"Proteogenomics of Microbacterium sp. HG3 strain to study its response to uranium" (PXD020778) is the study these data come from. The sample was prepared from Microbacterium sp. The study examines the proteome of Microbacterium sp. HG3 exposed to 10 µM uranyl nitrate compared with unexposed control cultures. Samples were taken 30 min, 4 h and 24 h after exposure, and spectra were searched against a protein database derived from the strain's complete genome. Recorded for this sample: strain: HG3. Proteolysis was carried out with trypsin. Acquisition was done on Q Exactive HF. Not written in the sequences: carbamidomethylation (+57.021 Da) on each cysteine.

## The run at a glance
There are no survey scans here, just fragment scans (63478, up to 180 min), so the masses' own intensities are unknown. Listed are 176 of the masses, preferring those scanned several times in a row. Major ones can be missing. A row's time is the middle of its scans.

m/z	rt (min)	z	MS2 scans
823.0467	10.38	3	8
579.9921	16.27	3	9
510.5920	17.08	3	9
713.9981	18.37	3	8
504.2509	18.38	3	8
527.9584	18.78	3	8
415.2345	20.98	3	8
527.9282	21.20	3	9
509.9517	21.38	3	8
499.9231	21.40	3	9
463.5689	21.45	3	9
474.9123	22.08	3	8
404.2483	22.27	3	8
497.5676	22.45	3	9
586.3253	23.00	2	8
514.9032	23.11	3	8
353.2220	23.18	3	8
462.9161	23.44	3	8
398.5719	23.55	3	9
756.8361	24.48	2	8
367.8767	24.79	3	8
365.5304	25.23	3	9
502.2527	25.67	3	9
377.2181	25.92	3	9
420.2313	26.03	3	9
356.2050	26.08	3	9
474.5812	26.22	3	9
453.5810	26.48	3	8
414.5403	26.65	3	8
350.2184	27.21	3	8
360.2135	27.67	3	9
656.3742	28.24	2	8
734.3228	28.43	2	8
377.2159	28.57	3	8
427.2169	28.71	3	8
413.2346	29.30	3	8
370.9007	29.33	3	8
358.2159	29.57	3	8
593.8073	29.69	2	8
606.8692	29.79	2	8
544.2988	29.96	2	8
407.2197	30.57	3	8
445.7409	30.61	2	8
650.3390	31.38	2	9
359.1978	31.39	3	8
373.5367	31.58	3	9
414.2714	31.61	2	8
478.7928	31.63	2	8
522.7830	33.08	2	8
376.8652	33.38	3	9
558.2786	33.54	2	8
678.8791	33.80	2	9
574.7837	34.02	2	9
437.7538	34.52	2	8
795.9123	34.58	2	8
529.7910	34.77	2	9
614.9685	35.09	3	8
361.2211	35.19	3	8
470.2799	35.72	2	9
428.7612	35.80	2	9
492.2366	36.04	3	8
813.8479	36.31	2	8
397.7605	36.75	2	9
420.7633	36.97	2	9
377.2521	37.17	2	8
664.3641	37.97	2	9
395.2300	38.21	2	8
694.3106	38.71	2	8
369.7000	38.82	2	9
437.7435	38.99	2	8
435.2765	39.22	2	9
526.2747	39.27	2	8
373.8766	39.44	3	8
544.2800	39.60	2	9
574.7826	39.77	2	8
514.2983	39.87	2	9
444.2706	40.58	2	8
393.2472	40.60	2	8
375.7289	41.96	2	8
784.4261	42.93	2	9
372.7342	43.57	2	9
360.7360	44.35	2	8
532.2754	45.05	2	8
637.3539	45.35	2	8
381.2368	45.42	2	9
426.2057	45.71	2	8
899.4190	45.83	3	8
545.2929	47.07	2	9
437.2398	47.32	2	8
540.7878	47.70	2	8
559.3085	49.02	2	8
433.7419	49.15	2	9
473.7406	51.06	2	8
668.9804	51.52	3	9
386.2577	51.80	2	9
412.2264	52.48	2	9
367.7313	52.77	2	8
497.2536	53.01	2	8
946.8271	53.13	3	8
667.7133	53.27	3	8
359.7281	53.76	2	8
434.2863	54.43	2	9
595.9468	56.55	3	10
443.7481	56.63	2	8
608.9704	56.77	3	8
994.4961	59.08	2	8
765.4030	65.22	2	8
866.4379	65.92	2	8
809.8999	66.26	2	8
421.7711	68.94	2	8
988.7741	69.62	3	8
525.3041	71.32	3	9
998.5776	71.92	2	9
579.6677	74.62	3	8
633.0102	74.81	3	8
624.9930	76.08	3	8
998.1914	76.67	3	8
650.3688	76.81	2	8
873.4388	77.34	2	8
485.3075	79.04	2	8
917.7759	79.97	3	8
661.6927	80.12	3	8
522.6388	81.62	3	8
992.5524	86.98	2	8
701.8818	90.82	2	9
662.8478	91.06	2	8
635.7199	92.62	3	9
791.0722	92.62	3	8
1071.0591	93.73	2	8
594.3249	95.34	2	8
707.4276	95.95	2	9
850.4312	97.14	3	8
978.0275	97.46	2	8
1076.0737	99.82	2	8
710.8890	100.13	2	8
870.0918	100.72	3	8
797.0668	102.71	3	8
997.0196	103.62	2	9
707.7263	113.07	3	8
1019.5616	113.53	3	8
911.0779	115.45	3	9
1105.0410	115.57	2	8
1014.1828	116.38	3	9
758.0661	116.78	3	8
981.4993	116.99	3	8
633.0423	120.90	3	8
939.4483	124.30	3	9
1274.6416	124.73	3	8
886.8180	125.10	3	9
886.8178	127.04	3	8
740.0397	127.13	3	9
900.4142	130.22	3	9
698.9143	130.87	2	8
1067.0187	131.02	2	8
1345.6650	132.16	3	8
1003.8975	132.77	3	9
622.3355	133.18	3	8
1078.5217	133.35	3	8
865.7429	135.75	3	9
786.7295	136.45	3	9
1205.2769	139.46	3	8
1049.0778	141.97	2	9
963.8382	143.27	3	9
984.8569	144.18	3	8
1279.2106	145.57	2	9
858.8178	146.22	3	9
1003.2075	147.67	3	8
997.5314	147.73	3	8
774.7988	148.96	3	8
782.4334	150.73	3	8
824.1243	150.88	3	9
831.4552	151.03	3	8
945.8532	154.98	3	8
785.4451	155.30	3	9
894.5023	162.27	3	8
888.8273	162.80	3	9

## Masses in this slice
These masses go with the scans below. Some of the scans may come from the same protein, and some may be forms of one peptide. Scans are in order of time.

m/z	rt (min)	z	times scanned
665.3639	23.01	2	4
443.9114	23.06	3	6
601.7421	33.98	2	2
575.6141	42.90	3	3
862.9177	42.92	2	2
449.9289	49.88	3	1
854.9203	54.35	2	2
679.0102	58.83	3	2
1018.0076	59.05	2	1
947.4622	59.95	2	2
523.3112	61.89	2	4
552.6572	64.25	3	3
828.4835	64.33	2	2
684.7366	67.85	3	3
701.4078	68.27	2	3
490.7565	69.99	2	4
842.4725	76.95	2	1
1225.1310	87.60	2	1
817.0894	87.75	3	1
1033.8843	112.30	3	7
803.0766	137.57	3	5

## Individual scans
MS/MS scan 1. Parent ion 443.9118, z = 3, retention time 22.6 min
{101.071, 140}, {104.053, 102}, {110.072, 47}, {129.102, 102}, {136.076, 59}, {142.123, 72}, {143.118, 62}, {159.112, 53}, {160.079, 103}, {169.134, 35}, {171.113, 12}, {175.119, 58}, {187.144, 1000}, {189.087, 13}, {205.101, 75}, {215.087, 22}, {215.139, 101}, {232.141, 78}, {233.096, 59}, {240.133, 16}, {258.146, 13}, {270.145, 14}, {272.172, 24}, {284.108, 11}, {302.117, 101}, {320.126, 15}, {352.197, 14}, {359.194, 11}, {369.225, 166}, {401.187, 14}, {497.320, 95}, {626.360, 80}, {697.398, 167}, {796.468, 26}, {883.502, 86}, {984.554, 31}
Peaks accounted for:
m/z 175.12: y1 +R
m/z 272.17: y2 +P
m/z 369.23: y3 +P
m/z 497.32: y4 +K
m/z 626.36: y5 +E
m/z 697.40: y6 +A
m/z 796.47: y7 +V
m/z 883.50: y8 +S
m/z 984.55: y9 +T
m/z 215.14: b2 +TI
m/z 352.20: y3-NH3
m/z 187.14: a2
m/z 143.12: VA-CO internal
m/z 171.11: VA internal
m/z 189.09: TS internal
m/z 205.10: MT-CO internal
m/z 215.09: MT-H2O internal
m/z 233.10: MT internal
m/z 240.13: EK-H2O internal
m/z 258.15: EK internal
m/z 302.12: MTS-H2O internal
m/z 320.13: MTS internal
m/z 359.19: TSVA internal
m/z 104.05: Imm-M
Top hit: TIMTSVAEKPPR (confidence 99%)

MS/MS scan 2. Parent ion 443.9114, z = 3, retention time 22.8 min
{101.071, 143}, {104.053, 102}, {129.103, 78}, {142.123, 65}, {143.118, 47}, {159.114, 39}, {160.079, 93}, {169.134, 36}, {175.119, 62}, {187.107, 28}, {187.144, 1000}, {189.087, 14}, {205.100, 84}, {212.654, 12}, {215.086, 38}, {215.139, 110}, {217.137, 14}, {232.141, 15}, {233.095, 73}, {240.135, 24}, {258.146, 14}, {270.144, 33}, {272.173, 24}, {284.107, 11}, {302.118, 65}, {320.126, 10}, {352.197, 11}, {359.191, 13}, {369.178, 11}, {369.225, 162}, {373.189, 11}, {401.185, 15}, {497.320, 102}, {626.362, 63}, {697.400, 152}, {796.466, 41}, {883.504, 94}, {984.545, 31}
Same precursor as scan 1 and at about the same time. Recurring here: scan 1's y2, y3, y4, y5, y6, y7, y8 and y9.
Peaks accounted for:
m/z 175.12: y1 +R
m/z 272.17: y2 +P
m/z 369.23: y3 +P
m/z 497.32: y4 +K
m/z 626.36: y5 +E
m/z 697.40: y6 +A
m/z 796.47: y7 +V
m/z 883.50: y8 +S
m/z 984.55: y9 +T
m/z 215.14: b2 +TI
m/z 352.20: y3-NH3
m/z 187.14: a2
m/z 159.11: SV-CO internal
m/z 187.11: SV internal
m/z 189.09: TS internal
m/z 205.10: MT-CO internal
m/z 215.09: MT-H2O internal
m/z 233.10: MT internal
m/z 240.14: EK-H2O internal
m/z 258.15: EK internal
m/z 302.12: MTS-H2O internal
m/z 320.13: MTS internal
m/z 359.19: TSVA internal
m/z 104.05: Imm-M
Top hit: TIMTSVAEKPPR (confidence 99%)

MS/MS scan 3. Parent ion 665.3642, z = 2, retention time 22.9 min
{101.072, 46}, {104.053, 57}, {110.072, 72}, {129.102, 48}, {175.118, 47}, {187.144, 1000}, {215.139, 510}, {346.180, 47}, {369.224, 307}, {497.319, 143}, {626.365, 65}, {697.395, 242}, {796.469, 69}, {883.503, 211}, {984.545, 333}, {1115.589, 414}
Same neutral mass as scan 1, at another charge and at about the same time. The peaks in common include that scan's y1, y3, y4, y5, y6, y7, y8 and y9.
Peaks accounted for:
m/z 175.12: y1 +R
m/z 369.22: y3 +PP
m/z 497.32: y4 +K
m/z 626.37: y5 +E
m/z 697.40: y6 +A
m/z 796.47: y7 +V
m/z 883.50: y8 +S
m/z 984.55: y9 +T
m/z 1115.59: y10 +M
m/z 215.14: b2 +TI
m/z 346.18: b3 +M
m/z 187.14: a2
m/z 104.05: Imm-M
Top hit: TIMTSVAEKPPR (confidence 99%)

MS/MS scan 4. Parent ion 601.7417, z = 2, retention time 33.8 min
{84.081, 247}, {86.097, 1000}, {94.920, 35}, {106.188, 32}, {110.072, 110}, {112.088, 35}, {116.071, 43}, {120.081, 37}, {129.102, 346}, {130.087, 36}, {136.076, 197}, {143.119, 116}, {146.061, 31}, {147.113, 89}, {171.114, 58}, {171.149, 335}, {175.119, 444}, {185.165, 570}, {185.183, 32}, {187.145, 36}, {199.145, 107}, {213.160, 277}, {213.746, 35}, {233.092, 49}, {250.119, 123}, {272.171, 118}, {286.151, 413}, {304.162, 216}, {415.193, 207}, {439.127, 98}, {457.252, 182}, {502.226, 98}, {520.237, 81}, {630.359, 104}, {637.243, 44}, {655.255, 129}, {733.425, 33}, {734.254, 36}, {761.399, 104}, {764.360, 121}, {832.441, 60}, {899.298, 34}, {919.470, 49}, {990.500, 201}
Peaks accounted for: no ion series assigned
Top hit: no confident match

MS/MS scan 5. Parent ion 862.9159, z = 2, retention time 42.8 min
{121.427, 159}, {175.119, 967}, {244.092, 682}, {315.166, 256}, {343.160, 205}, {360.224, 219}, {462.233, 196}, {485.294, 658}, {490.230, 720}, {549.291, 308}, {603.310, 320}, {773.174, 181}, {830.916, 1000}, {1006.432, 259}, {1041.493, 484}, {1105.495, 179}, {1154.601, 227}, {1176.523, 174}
Peaks accounted for:
m/z 175.12: y1 +R
m/z 549.29: y4 +RM[+15.9949]A
m/z 244.09: b3 +AGD
m/z 343.16: b4 +V
m/z 490.23: b5 +F
m/z 603.31: b6 +I
m/z 1176.52: b11
m/z 485.29: y4-CH4SO
m/z 1006.43: y8-NH3
m/z 1105.50: y9-NH3
m/z 315.17: a4
m/z 462.23: a5
m/z 830.92: precursor-CH4SO(2+)
m/z 360.22: VFI internal
Top hit: AGDVFIVTEEDRM[+15.9949]AR (confidence 90%)
From: Translation initiation factor IF-2 (infB, A0AAJ5SH03, Microbacterium maritypicum)

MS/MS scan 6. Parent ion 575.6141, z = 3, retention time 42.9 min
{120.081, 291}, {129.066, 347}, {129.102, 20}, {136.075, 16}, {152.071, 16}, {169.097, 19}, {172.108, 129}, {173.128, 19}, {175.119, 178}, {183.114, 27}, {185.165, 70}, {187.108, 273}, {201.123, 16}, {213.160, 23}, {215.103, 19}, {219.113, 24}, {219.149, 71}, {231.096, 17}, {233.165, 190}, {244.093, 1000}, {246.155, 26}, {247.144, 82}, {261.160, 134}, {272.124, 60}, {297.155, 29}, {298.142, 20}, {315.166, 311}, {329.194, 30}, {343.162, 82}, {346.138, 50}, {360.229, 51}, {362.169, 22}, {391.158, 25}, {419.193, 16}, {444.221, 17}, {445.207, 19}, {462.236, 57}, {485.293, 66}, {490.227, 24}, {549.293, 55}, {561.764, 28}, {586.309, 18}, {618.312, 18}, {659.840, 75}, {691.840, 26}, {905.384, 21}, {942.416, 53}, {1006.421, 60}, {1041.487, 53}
Same neutral mass as scan 5, in a different charge state and at about the same time. Recurring here: that scan's b3, b4, b5, y1 and y4.
Peaks accounted for:
m/z 175.12: y1 +R
m/z 246.16: y2 +A
m/z 549.29: y4 +RM[+15.9949]
m/z 561.76: y9(2+)
m/z 618.31: y10(2+) +I
m/z 691.84: y11(2+) +F
m/z 129.07: b2 +AG
m/z 244.09: b3 +D
m/z 343.16: b4 +V
m/z 490.23: b5 +F
m/z 329.19: y3-CH4SO
m/z 485.29: y4-CH4SO
m/z 905.38: y7-NH3
m/z 1006.42: y8-NH3
m/z 586.31: y10-CH4SO(2+)
m/z 659.84: y11-CH4SO(2+)
m/z 315.17: a4
m/z 462.24: a5
m/z 173.13: VT-CO internal
m/z 183.11: VT-H2O internal
m/z 185.17: IV-CO internal
m/z 187.11: DV-CO internal
m/z 201.12: VT internal
m/z 213.16: IV internal
m/z 215.10: DV internal
m/z 219.15: VF-CO internal
m/z 231.10: TE internal
m/z 233.17: FI-CO internal
m/z 247.14: VF internal
m/z 261.16: FI internal
m/z 272.12: GDV internal
m/z 360.23: VFI internal
m/z 362.17: DVF internal
m/z 419.19: GDVF internal
m/z 120.08: Imm-F
Top hit: AGDVFIVTEEDRM[+15.9949]AR (confidence 99%)
From: Translation initiation factor IF-2 (infB, A0AAJ5SH03, Microbacterium maritypicum)

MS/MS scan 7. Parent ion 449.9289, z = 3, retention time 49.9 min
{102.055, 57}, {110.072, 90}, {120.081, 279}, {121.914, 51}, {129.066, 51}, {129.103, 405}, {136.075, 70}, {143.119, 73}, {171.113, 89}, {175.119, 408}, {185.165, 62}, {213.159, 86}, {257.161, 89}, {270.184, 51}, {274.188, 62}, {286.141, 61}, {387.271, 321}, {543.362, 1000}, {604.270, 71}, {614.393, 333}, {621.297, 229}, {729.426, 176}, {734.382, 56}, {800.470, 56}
Peaks accounted for:
m/z 175.12: y1 +R
m/z 274.19: y2 +V
m/z 387.27: y3 +I
m/z 543.36: y5 +GV
m/z 614.39: y6 +A
m/z 621.30: b6
m/z 734.38: b7 +I
m/z 257.16: y2-NH3
m/z 286.14: b3-NH3
m/z 604.27: b6-NH3
m/z 129.07: AG internal
m/z 185.17: VI-CO internal
m/z 213.16: VI internal
m/z 120.08: Imm-F
Top hit: SSKFGNIAGVIVR (confidence 99%)
From: Translation initiation factor IF-2 (infB, A0AAJ5SH03, Microbacterium maritypicum)

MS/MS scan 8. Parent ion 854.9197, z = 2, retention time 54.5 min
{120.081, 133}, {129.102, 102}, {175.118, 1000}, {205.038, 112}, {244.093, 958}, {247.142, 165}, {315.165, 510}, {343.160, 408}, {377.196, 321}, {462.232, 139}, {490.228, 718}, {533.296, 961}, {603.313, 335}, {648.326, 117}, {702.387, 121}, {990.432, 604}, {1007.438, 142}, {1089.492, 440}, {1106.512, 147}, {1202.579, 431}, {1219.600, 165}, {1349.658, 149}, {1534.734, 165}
Compared with scan 5, the neutral mass is about 15.99 Da lighter. Shared peaks include scan 5's b3, b4, b5, b6 and y1. Shifted by that mass: scan 5's y4 to 533.30.
Peaks accounted for:
m/z 175.12: y1 +R
m/z 377.20: y3 +MA
m/z 533.30: y4 +R
m/z 648.33: y5 +D
m/z 1007.44: y8 +TEE
m/z 1106.51: y9 +V
m/z 1219.60: y10 +I
m/z 244.09: b3 +AGD
m/z 343.16: b4 +V
m/z 490.23: b5 +F
m/z 603.31: b6 +I
m/z 702.39: b7 +V
m/z 1534.73: b14
m/z 990.43: y8-NH3
m/z 1089.49: y9-NH3
m/z 1202.58: y10-NH3
m/z 1349.66: y11-NH3
m/z 315.17: a4
m/z 462.23: a5
m/z 247.14: VF internal
m/z 120.08: Imm-F
Top hit: AGDVFIVTEEDRMAR (confidence 99%)
From: Translation initiation factor IF-2 (infB, A0AAJ5SH03, Microbacterium maritypicum)

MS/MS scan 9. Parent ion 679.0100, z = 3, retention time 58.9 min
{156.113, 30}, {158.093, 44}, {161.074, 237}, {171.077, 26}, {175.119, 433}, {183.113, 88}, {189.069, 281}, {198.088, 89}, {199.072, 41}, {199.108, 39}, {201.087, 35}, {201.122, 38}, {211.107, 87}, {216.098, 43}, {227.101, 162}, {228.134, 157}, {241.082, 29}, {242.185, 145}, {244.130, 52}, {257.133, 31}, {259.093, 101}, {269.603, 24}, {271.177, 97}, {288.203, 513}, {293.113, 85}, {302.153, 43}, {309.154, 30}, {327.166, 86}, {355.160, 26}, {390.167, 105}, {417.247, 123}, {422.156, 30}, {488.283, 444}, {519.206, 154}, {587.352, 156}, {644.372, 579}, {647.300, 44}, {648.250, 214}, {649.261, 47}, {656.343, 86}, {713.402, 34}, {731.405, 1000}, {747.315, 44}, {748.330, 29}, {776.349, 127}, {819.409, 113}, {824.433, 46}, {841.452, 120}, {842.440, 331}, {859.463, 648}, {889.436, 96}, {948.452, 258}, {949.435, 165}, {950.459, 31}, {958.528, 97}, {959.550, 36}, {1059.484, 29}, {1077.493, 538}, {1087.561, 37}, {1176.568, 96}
Peaks accounted for:
m/z 175.12: y1 +R
m/z 288.20: y2 +I
m/z 417.25: y3 +E
m/z 488.28: y4 +A
m/z 587.35: y5 +V
m/z 644.37: y6 +G
m/z 731.41: y7 +S
m/z 859.46: y8 +Q
m/z 958.53: y9 +V
m/z 189.07: b2 +GM
m/z 302.15: b3 +L
m/z 656.34: b6 +KPE
m/z 819.41: b7 +Y
m/z 948.45: b8 +E
m/z 1077.49: b9 +E
m/z 1176.57: b10 +V
m/z 158.09: y1-NH3
m/z 271.18: y2-NH3
m/z 841.45: y8-H2O
m/z 842.44: y8-NH3
m/z 1059.48: b9-H2O
m/z 161.07: a2
m/z 198.09: QS-H2O internal
m/z 199.11: PE-CO internal
m/z 201.09: AE internal
m/z 216.10: QS internal
m/z 227.10: PE internal
m/z 228.13: VQ internal
m/z 241.08: EE-H2O internal
m/z 242.19: LK internal
m/z 244.13: SGV internal
m/z 259.09: EE internal
m/z 293.11: EY internal
m/z 390.17: PEY internal
m/z 422.16: EYE internal
m/z 519.21: PEYE internal
m/z 648.25: PEYEE internal
m/z 747.32: PEYEEV internal
Top hit: GMLKPEYEEVQSGVAEIR (confidence 99%)
From: Translation initiation factor IF-2 (infB, A0AAJ5SH03, Microbacterium maritypicum)

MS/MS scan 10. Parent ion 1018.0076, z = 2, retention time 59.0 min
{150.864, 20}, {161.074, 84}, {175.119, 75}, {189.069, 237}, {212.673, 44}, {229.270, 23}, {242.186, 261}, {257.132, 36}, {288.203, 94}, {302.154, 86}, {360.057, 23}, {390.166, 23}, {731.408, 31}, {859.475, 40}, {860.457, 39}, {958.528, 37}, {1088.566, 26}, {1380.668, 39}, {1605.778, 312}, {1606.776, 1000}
Same neutral mass as scan 9, in a different charge state and at about the same time. Shared peaks include scan 9's b2, b3, y1, y2, y7, y8 and y9.
Peaks accounted for:
m/z 175.12: y1 +R
m/z 288.20: y2 +I
m/z 731.41: y7
m/z 859.48: y8 +Q
m/z 958.53: y9 +V
m/z 1605.78: y14
m/z 189.07: b2 +GM
m/z 302.15: b3 +L
m/z 161.07: a2
m/z 390.17: PEY internal
Top hit: GMLKPEYEEVQSGVAEIR (confidence 90%)
From: Translation initiation factor IF-2 (infB, A0AAJ5SH03, Microbacterium maritypicum)

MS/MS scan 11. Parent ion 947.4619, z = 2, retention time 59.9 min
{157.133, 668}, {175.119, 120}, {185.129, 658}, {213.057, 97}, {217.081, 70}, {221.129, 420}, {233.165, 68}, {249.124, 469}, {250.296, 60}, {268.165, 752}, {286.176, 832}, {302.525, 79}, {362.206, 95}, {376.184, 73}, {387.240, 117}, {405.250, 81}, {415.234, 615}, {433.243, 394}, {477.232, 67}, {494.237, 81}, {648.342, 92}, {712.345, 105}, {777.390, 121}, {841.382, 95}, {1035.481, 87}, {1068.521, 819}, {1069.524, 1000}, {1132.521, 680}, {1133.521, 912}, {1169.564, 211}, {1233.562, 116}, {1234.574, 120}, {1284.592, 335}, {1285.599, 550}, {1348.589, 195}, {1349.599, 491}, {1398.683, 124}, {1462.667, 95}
Peaks accounted for:
m/z 175.12: y1 +R
m/z 494.24: y4 +TAM[+15.9949]
m/z 712.35: y6 +AF
m/z 841.38: y7 +E
m/z 1132.52: y10 +PGH
m/z 1233.56: y11 +T
m/z 1348.59: y12 +D
m/z 185.13: b2 +AI
m/z 286.18: b3 +T
m/z 433.24: b4 +F
m/z 648.34: y6-CH4SO
m/z 777.39: y7-CH4SO
m/z 1068.52: y10-CH4SO
m/z 1169.56: y11-CH4SO
m/z 1284.59: y12-CH4SO
m/z 268.17: b3-H2O
m/z 415.23: b4-H2O
m/z 157.13: a2
m/z 405.25: a4
m/z 217.08: DT internal
m/z 221.13: TF-CO internal
m/z 249.12: TF internal
m/z 362.21: ITF internal
m/z 376.18: FID internal
m/z 477.23: TFID internal
m/z 1069.52: y10-CH4SO iso1
m/z 1133.52: y10 iso1
m/z 1234.57: y11 iso1
Top hit: AITFIDTPGHEAFTAM[+15.9949]R (confidence 99%)
From: Translation initiation factor IF-2 (infB, A0AAJ5SH03, Microbacterium maritypicum)

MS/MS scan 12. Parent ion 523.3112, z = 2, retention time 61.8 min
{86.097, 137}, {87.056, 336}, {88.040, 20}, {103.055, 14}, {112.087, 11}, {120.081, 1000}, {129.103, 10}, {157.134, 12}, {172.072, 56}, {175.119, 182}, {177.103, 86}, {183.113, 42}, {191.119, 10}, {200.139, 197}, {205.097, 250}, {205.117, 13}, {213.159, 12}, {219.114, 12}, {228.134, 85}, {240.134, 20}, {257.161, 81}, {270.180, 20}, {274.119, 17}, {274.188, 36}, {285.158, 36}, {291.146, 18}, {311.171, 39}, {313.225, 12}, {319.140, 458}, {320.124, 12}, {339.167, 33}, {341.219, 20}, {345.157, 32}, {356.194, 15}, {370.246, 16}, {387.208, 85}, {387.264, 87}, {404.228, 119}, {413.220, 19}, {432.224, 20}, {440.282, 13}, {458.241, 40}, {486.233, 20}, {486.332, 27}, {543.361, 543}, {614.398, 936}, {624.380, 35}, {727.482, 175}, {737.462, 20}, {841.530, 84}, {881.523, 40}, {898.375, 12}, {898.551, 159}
Relative to scan 7, the neutral mass is about 302.16 Da lighter. Recurring here: scan 7's y1, y2, y5 and y6. Shifted by that mass: that scan's b6 to 319.14 (b3 here), b7 to 432.22 (b4 here).
Peaks accounted for:
m/z 175.12: y1 +R
m/z 274.19: y2 +V
m/z 543.36: y5 +GVI
m/z 614.40: y6 +A
m/z 727.48: y7 +I
m/z 841.53: y8 +N
m/z 898.55: y9 +G
m/z 205.10: b2 +FG
m/z 319.14: b3 +N
m/z 432.22: b4 +I
m/z 257.16: y2-NH3
m/z 370.25: y3-NH3
m/z 881.52: y9-NH3
m/z 486.23: b5-NH3
m/z 177.10: a2
m/z 291.15: a3
m/z 404.23: a4
m/z 172.07: GN internal
m/z 200.14: NI-CO internal
m/z 213.16: VI internal
m/z 228.13: NI internal
m/z 270.18: GVI internal
m/z 285.16: GNI internal
m/z 341.22: IAGV internal
m/z 356.19: GNIA internal
m/z 86.10: Imm-L/I
m/z 87.06: Imm-N
m/z 112.09: Imm-R-NH3
m/z 120.08: Imm-F
Top hit: FGNIAGVIVR (confidence 99%)
From: Translation initiation factor IF-2 (infB, A0AAJ5SH03, Microbacterium maritypicum)

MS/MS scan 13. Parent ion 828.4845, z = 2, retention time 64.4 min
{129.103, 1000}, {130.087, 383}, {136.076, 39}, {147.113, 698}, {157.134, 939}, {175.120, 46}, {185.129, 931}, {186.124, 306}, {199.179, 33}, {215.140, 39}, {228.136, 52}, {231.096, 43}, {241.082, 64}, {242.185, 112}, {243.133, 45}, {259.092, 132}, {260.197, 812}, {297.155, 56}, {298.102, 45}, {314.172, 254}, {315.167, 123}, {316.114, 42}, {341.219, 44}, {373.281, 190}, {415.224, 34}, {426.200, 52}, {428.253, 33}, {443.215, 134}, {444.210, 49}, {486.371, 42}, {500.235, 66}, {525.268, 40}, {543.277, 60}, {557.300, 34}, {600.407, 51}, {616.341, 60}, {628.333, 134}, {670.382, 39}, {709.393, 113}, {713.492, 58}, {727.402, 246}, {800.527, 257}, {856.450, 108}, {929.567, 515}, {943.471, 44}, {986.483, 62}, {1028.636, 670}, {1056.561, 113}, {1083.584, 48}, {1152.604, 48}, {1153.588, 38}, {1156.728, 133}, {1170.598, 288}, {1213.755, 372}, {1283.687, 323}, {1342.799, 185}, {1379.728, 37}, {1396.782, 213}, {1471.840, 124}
Peaks accounted for:
m/z 147.11: y1 +K
m/z 260.20: y2 +I
m/z 373.28: y3 +I
m/z 486.37: y4 +L
m/z 600.41: y5 +N
m/z 713.49: y6 +L
m/z 800.53: y7 +S
m/z 929.57: y8 +E
m/z 1028.64: y9 +V
m/z 1156.73: y10 +K
m/z 1213.76: y11 +G
m/z 1342.80: y12 +E
m/z 1471.84: y13 +E
m/z 185.13: b2 +AL
m/z 314.17: b3 +E
m/z 443.22: b4 +E
m/z 500.24: b5 +G
m/z 628.33: b6 +K
m/z 727.40: b7 +V
m/z 856.45: b8 +E
m/z 943.47: b9 +S
m/z 1056.56: b10 +L
m/z 1170.60: b11 +N
m/z 1283.69: b12 +L
m/z 1396.78: b13 +I
m/z 129.10: y1-H2O
m/z 130.09: y1-NH3
m/z 242.19: y2-H2O
m/z 709.39: b7-H2O
m/z 1152.60: b11-H2O
m/z 1153.59: b11-NH3
m/z 1379.73: b13-NH3
m/z 157.13: a2
m/z 186.12: GK internal
m/z 215.14: LE-CO internal
m/z 228.14: LN internal
m/z 231.10: EE-CO internal
m/z 241.08: EE-H2O internal
m/z 243.13: LE internal
m/z 259.09: EE internal
m/z 297.16: EGK-H2O internal
m/z 298.10: EEG-H2O internal
m/z 315.17: EGK internal
m/z 316.11: EEG internal
m/z 341.22: LNL internal
m/z 428.25: SLNL internal
m/z 444.21: EEGK internal
Top hit: ALEEGKVESLNLIIK (confidence 99%)
From: Translation initiation factor IF-2 (infB, A0AAJ5SH03, Microbacterium maritypicum)

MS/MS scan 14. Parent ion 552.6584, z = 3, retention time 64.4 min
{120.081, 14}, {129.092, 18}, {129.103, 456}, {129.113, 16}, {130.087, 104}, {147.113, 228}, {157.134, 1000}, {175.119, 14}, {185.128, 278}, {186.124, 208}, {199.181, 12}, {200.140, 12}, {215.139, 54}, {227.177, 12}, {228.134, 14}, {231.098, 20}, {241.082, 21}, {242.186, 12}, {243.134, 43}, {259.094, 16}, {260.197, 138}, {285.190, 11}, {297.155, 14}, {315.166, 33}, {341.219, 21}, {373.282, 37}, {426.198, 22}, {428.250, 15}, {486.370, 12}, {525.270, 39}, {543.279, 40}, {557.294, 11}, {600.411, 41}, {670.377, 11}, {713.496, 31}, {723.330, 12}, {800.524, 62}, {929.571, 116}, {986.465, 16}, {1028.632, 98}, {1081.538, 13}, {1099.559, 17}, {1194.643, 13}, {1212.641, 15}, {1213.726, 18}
Same neutral mass as scan 13, at another charge and at about the same time. Recurring here: that scan's y2, y3, y4, y5, y6, y7, y8 and y9.
Peaks accounted for:
m/z 147.11: y1 +K
m/z 260.20: y2 +I
m/z 373.28: y3 +I
m/z 486.37: y4 +L
m/z 600.41: y5 +N
m/z 713.50: y6 +L
m/z 800.52: y7 +S
m/z 929.57: y8 +E
m/z 1028.63: y9 +V
m/z 185.13: b2 +AL
m/z 129.10: y1-H2O
m/z 130.09: y1-NH3
m/z 242.19: y2-H2O
m/z 157.13: a2
m/z 186.12: GK internal
m/z 199.18: LI-CO internal
m/z 200.14: LN-CO internal
m/z 215.14: LE-CO internal
m/z 227.18: LI internal
m/z 228.13: LN internal
m/z 231.10: EE-CO internal
m/z 241.08: EE-H2O internal
m/z 243.13: LE internal
m/z 259.09: EE internal
m/z 285.19: GKV internal
m/z 297.16: EGK-H2O internal
m/z 315.17: EGK internal
m/z 341.22: LNL internal
m/z 428.25: SLNL internal
Top hit: ALEEGKVESLNLIIK (confidence 99%)
From: Translation initiation factor IF-2 (infB, A0AAJ5SH03, Microbacterium maritypicum)

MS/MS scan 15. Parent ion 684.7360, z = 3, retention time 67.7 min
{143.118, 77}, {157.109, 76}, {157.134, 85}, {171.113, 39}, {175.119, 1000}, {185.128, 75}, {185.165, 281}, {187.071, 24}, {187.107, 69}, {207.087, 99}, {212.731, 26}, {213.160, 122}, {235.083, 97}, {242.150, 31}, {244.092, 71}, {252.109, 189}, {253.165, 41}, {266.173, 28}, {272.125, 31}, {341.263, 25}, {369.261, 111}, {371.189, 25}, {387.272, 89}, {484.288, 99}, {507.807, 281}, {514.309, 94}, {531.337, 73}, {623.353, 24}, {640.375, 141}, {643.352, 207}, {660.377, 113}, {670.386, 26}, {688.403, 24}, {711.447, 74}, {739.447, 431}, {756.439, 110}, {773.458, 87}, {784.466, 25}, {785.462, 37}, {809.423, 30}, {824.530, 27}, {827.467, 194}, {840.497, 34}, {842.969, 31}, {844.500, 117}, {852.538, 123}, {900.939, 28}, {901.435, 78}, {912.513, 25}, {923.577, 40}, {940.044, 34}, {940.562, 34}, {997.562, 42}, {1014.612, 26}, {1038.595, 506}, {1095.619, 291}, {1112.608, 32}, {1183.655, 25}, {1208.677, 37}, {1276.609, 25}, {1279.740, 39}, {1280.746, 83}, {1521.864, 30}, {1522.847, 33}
Peaks accounted for:
m/z 175.12: y1 +R
m/z 531.34: y4 +SLR
m/z 266.17: y4(2+)
m/z 660.38: y5 +E
m/z 773.46: y6 +I
m/z 844.50: y7 +A
m/z 1014.61: y9 +GL
m/z 507.81: y9(2+)
m/z 213.16: b2 +VI
m/z 369.26: b3 +R
m/z 484.29: b4 +D
m/z 640.38: b6 +GV
m/z 739.45: b7 +V
m/z 852.54: b8 +L
m/z 923.58: b9 +A
m/z 1038.60: b10 +D
m/z 1095.62: b11 +G
m/z 1279.74: b13 +LA
m/z 1521.86: b15 +IE
m/z 157.11: y1-H2O
m/z 514.31: y4-NH3
m/z 643.35: y5-NH3
m/z 827.47: y7-NH3
m/z 940.56: y8-NH3
m/z 1112.61: y10-NH3
m/z 1183.66: y11-NH3
m/z 623.35: b6-NH3
m/z 688.40: b14-NH3(2+)
m/z 185.17: a2
m/z 341.26: a3
m/z 711.45: a7
m/z 824.53: a8
m/z 143.12: GL-CO internal
m/z 157.13: LA-CO internal
m/z 171.11: GL internal
m/z 185.13: LA internal
m/z 187.07: AD internal
m/z 242.15: GLA internal
m/z 244.09: ADG internal
m/z 272.13: DGV internal
Top hit: VIRDGVVLADGLAIESLRR (confidence 50%); else VIRDGVVIADGLAIESLRR (confidence 50%)
I/L variants: identical fragment masses.
From: Translation initiation factor IF-2 (infB, A0AAJ5SH03, Microbacterium maritypicum)

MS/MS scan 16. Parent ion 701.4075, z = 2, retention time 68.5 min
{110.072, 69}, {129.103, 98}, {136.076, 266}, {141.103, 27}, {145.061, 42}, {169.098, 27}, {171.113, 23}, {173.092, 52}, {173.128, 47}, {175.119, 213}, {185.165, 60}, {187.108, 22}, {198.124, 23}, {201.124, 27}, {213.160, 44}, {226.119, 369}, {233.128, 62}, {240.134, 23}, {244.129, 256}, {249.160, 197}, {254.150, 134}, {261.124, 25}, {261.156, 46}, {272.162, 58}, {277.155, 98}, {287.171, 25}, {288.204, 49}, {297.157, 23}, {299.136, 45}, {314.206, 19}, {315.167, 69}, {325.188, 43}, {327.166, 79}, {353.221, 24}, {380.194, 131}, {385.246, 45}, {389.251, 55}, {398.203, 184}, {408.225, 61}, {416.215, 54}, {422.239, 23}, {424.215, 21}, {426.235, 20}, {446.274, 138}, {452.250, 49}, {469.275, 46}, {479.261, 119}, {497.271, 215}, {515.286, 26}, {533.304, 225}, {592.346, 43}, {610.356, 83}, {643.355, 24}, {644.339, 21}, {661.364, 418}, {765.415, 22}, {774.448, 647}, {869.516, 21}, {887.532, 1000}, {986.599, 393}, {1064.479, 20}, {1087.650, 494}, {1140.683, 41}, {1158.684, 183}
Peaks accounted for:
m/z 175.12: y1 +R
m/z 288.20: y2 +L
m/z 389.25: y3 +T
m/z 446.27: y4 +G
m/z 533.30: y5 +S
m/z 661.36: y6 +Q
m/z 774.45: y7 +I
m/z 887.53: y8 +L
m/z 986.60: y9 +V
m/z 1087.65: y10 +T
m/z 1158.68: y11 +A
m/z 145.06: b2 +GS
m/z 244.13: b3 +V
m/z 315.17: b4 +A
m/z 416.22: b5 +T
m/z 515.29: b6 +V
m/z 869.52: b9 +LIQ
m/z 643.36: y6-H2O
m/z 644.34: y6-NH3
m/z 1140.68: y11-H2O
m/z 226.12: b3-H2O
m/z 297.16: b4-H2O
m/z 398.20: b5-H2O
m/z 497.27: b6-H2O
m/z 610.36: b7-H2O
m/z 287.17: a4
m/z 169.10: SV-H2O internal
m/z 171.11: VA internal
m/z 173.09: AT internal
m/z 173.13: TV-CO internal
m/z 185.17: VL-CO internal
m/z 187.11: SV internal
m/z 201.12: TV internal
m/z 213.16: VL internal
m/z 254.15: VAT-H2O internal
m/z 272.16: VAT internal
m/z 314.21: TVL internal
m/z 385.25: ATVL internal
Top hit: GSVATVLIQSGTLR (confidence 99%)
From: Translation initiation factor IF-2 (infB, A0AAJ5SH03, Microbacterium maritypicum)

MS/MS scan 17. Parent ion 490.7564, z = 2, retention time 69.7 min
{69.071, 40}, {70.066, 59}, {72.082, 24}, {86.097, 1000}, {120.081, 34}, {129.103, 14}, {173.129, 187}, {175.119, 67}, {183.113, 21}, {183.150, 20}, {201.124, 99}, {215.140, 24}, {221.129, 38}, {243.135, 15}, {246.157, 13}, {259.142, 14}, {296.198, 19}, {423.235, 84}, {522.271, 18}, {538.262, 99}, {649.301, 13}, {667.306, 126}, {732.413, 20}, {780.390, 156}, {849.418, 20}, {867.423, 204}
Peaks accounted for:
m/z 175.12: y1 +R
m/z 423.24: y3 +FT
m/z 538.26: y4 +D
m/z 667.31: y5 +E
m/z 780.39: y6 +L
m/z 867.42: y7 +S
m/z 201.12: b2 +IS
m/z 259.14: y2-NH3
m/z 649.30: y5-H2O
m/z 849.42: y7-H2O
m/z 183.11: b2-H2O
m/z 296.20: b3-H2O
m/z 173.13: a2
m/z 215.14: LE-CO internal
m/z 243.14: LE internal
m/z 86.10: Imm-L/I
m/z 120.08: Imm-F
Top hit: ISLEDFTR (confidence 99%)
From: Translation initiation factor IF-2 (infB, A0AAJ5SH03, Microbacterium maritypicum)

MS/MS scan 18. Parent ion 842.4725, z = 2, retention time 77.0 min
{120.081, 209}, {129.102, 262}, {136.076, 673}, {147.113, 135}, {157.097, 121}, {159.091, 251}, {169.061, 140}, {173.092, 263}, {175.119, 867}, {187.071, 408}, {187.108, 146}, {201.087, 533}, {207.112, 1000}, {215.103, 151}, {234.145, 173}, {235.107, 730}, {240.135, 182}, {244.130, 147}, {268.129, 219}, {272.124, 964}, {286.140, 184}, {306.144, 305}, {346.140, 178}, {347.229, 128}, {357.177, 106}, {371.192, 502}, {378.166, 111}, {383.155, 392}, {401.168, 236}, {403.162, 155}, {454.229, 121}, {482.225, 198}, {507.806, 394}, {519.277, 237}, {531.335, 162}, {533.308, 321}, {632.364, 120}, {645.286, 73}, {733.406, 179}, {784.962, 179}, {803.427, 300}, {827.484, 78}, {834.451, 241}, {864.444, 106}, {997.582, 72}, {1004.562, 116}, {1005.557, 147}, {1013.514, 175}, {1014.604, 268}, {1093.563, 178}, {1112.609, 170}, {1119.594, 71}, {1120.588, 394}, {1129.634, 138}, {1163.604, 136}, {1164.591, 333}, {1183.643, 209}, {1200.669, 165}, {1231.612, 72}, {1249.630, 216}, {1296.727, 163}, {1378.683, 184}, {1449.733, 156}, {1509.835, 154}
Peaks accounted for:
m/z 175.12: y1 +R
m/z 531.34: y4 +SLR
m/z 1014.60: y9
m/z 507.81: y9(2+)
m/z 1129.63: y10 +D
m/z 1200.67: y11 +A
m/z 784.96: y15(2+)
m/z 272.12: b3 +DGV
m/z 371.19: b4 +V
m/z 1509.84: b15
m/z 997.58: y9-NH3
m/z 1112.61: y10-NH3
m/z 1183.64: y11-NH3
m/z 1296.73: y12-NH3
m/z 244.13: a3
m/z 286.14: DGL internal
m/z 357.18: LADG internal
Top hit: DGVVLADGLAIESLRR (confidence 50%); else DGVVIADGLAIESLRR (confidence 50%)
I/L variants: identical fragment masses.
From: Translation initiation factor IF-2 (infB, A0AAJ5SH03, Microbacterium maritypicum)

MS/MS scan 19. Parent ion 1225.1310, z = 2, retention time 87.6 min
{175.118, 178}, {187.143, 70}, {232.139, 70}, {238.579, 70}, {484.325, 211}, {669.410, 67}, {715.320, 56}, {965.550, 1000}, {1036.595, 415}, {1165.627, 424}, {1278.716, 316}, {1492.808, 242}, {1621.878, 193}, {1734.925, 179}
Peaks accounted for:
m/z 175.12: y1 +R
m/z 484.33: y4 +PLV
m/z 669.41: y6 +GQ
m/z 965.55: y9 +PQA
m/z 1036.60: y10 +A
m/z 1165.63: y11 +E
m/z 1278.72: y12 +I
m/z 1492.81: y14 +DV
m/z 1621.88: y15 +E
m/z 1734.93: y16 +L
m/z 715.32: b8
m/z 187.14: a2
Top hit: TIEGAGGELEDVIEAPQAGQPLVR (confidence 90%)

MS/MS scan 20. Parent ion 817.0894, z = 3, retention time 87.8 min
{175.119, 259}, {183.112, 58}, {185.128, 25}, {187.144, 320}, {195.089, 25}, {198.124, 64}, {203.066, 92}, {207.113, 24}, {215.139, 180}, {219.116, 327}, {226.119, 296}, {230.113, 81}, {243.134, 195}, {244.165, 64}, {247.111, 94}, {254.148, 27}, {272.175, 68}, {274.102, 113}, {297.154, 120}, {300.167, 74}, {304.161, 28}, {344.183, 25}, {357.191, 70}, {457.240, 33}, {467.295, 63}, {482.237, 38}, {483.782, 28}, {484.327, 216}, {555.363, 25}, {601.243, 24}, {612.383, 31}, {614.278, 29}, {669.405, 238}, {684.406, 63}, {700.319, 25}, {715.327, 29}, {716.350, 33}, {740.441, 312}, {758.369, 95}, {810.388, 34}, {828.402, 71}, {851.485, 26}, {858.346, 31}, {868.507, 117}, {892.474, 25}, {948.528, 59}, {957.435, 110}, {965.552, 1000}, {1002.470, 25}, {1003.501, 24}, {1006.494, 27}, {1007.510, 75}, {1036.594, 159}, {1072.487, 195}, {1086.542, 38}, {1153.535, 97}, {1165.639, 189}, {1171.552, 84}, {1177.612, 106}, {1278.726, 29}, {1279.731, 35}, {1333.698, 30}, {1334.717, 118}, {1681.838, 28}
Same neutral mass as scan 19, in a different charge state and at about the same time. Recurring here: that scan's b8, y1, y4, y6, y9, y10, y11 and y12.
Peaks accounted for:
m/z 175.12: y1 +R
m/z 484.33: y4 +PLV
m/z 612.38: y5 +Q
m/z 669.41: y6 +G
m/z 740.44: y7 +A
m/z 868.51: y8 +Q
m/z 965.55: y9 +P
m/z 1036.59: y10 +A
m/z 1165.64: y11 +E
m/z 1278.73: y12 +I
m/z 215.14: b2 +TI
m/z 344.18: b3 +E
m/z 715.33: b8
m/z 828.40: b9 +L
m/z 957.44: b10 +E
m/z 1072.49: b11 +D
m/z 1171.55: b12 +V
m/z 467.30: y4-NH3
m/z 851.49: y8-NH3
m/z 948.53: y9-NH3
m/z 810.39: b9-H2O
m/z 1153.54: b12-H2O
m/z 187.14: a2
m/z 198.12: PQ-CO internal
m/z 226.12: PQ internal
m/z 243.13: IE internal
m/z 297.15: APQ internal
m/z 482.24: PQAGQ internal
m/z 1279.73: y12 iso1
Top hit: TIEGAGGELEDVIEAPQAGQPLVR (confidence 99%)

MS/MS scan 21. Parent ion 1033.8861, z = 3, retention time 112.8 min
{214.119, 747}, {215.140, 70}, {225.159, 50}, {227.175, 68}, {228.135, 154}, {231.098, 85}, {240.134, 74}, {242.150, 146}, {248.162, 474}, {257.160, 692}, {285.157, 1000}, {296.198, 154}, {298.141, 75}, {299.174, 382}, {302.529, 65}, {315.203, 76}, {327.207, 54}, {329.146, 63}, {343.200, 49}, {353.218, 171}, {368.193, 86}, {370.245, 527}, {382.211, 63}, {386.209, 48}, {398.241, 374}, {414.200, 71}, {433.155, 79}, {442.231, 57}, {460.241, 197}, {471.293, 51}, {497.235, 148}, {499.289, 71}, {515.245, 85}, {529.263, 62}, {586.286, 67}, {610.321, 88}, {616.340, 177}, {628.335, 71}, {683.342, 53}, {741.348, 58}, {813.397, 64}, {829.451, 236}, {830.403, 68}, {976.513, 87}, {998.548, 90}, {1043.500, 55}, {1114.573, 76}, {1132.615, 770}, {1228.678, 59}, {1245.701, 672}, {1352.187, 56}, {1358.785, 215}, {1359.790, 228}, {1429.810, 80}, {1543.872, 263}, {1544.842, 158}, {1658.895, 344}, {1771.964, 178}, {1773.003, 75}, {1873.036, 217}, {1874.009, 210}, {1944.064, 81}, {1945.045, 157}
Peaks accounted for:
m/z 248.16: y2 +TK
m/z 460.24: y4 +PD
m/z 616.34: y5 +R
m/z 829.45: y7 +NV
m/z 976.51: y8 +F
m/z 1132.62: y10 +VG
m/z 1245.70: y11 +I
m/z 1358.79: y12 +I
m/z 1429.81: y13 +A
m/z 1543.87: y14 +N
m/z 1658.90: y15 +D
m/z 1771.96: y16 +I
m/z 1873.04: y17 +T
m/z 1944.06: y18 +A
m/z 214.12: b3 +GVG
m/z 285.16: b4 +A
m/z 398.24: b5 +I
m/z 499.29: b6 +T
m/z 628.34: b7 +E
m/z 830.40: b9 +SD
m/z 1043.50: b11 +VN
m/z 442.23: y4-H2O
m/z 1228.68: y11-NH3
m/z 610.32: b7-H2O
m/z 257.16: a4
m/z 370.25: a5
m/z 471.29: a6
m/z 215.14: IT internal
m/z 227.18: II internal
m/z 228.14: NL internal
m/z 231.10: TE internal
m/z 242.15: GAI internal
m/z 299.17: NLA internal
m/z 329.15: DVN internal
m/z 343.20: GAIT internal
m/z 414.20: IDNA internal
m/z 433.16: TESD internal
m/z 1359.79: y12 iso1
Top hit: GVGAITESDVNLATIDNAIIVGFNVRPDTK (confidence 99%)
From: Translation initiation factor IF-2 (infB, A0AAJ5SH03, Microbacterium maritypicum)

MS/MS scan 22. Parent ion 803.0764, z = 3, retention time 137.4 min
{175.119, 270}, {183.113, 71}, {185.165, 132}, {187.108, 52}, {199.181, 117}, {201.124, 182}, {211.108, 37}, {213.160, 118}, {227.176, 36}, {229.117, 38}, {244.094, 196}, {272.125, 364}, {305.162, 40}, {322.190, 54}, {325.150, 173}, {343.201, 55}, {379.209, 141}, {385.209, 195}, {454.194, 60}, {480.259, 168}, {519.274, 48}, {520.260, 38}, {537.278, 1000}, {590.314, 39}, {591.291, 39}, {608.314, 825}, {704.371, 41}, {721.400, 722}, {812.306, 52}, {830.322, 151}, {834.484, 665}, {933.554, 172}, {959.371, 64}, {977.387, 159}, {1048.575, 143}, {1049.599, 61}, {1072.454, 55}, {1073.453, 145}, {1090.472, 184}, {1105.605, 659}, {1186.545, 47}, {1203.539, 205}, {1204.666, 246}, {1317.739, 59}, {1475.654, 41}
Peaks accounted for:
m/z 175.12: y1 +R
m/z 322.19: y2 +F
m/z 379.21: y3 +G
m/z 480.26: y4 +T
m/z 537.28: y5 +G
m/z 608.31: y6 +A
m/z 721.40: y7 +L
m/z 834.48: y8 +I
m/z 933.55: y9 +V
m/z 1048.58: y10 +D
m/z 1105.61: y11 +G
m/z 1204.67: y12 +V
m/z 1317.74: y13 +L
m/z 229.12: b2 +EV
m/z 830.32: b8
m/z 977.39: b9 +F
m/z 1090.47: b10 +L
m/z 1203.54: b11 +L
m/z 305.16: y2-NH3
m/z 519.27: y5-H2O
m/z 520.26: y5-NH3
m/z 590.31: y6-H2O
m/z 591.29: y6-NH3
m/z 704.37: y7-NH3
m/z 211.11: b2-H2O
m/z 325.15: b3-H2O
m/z 454.19: b4-H2O
m/z 812.31: b8-H2O
m/z 959.37: b9-H2O
m/z 1072.45: b10-H2O
m/z 1073.45: b10-NH3
m/z 1186.55: b11-NH3
m/z 201.12: a2
m/z 185.17: LV-CO internal
m/z 199.18: LL-CO internal
m/z 213.16: LV internal
m/z 227.18: LL internal
m/z 244.09: NE internal
m/z 272.13: VGD internal
m/z 343.20: LAGT internal
m/z 385.21: LVGD internal
Top hit: EVNEGEGDFLLVGDVILAGTGFR (confidence 99%)
From: Amidinotransferase (F6W70_01740, A0A4Y4BAQ2, Microbacterium maritypicum)

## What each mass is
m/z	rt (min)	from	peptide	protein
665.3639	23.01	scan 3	TIMTSVAEKPPR	-
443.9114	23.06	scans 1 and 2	TIMTSVAEKPPR	-
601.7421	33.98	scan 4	not assigned	-
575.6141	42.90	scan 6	AGDVFIVTEEDRM[+15.9949]AR	infB
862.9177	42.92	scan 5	AGDVFIVTEEDRM[+15.9949]AR	infB
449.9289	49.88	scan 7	SSKFGNIAGVIVR	infB
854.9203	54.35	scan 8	AGDVFIVTEEDRMAR	infB
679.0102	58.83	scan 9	GMLKPEYEEVQSGVAEIR	infB
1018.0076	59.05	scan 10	GMLKPEYEEVQSGVAEIR	infB
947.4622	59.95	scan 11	AITFIDTPGHEAFTAM[+15.9949]R	infB
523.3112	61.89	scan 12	FGNIAGVIVR	infB
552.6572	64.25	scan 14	ALEEGKVESLNLIIK	infB
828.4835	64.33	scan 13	ALEEGKVESLNLIIK	infB
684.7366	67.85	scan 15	VIRDGVVLADGLAIESLRR (I or L uncertain)	infB
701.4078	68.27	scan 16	GSVATVLIQSGTLR	infB
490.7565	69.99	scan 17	ISLEDFTR	infB
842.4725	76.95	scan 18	DGVVLADGLAIESLRR (I or L uncertain)	infB
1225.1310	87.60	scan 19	TIEGAGGELEDVIEAPQAGQPLVR	-
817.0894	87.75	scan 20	TIEGAGGELEDVIEAPQAGQPLVR	-
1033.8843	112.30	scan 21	GVGAITESDVNLATIDNAIIVGFNVRPDTK	infB
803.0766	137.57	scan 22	EVNEGEGDFLLVGDVILAGTGFR	Amidinotransferase (A0A4Y4BAQ2)

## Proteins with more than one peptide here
- Scans 5, 6, 7, 8, 9, 10, 11, 12, 13, 14, 15, 16, 17, 18 and 21: 11 peptides of Translation initiation factor IF-2 (infB, A0AAJ5SH03, Microbacterium maritypicum). These scans cover residues 466-482, 607-620, 665-679, 701-723, 754-783, 814-831, 836-848 and 860-878 of its 919 residues.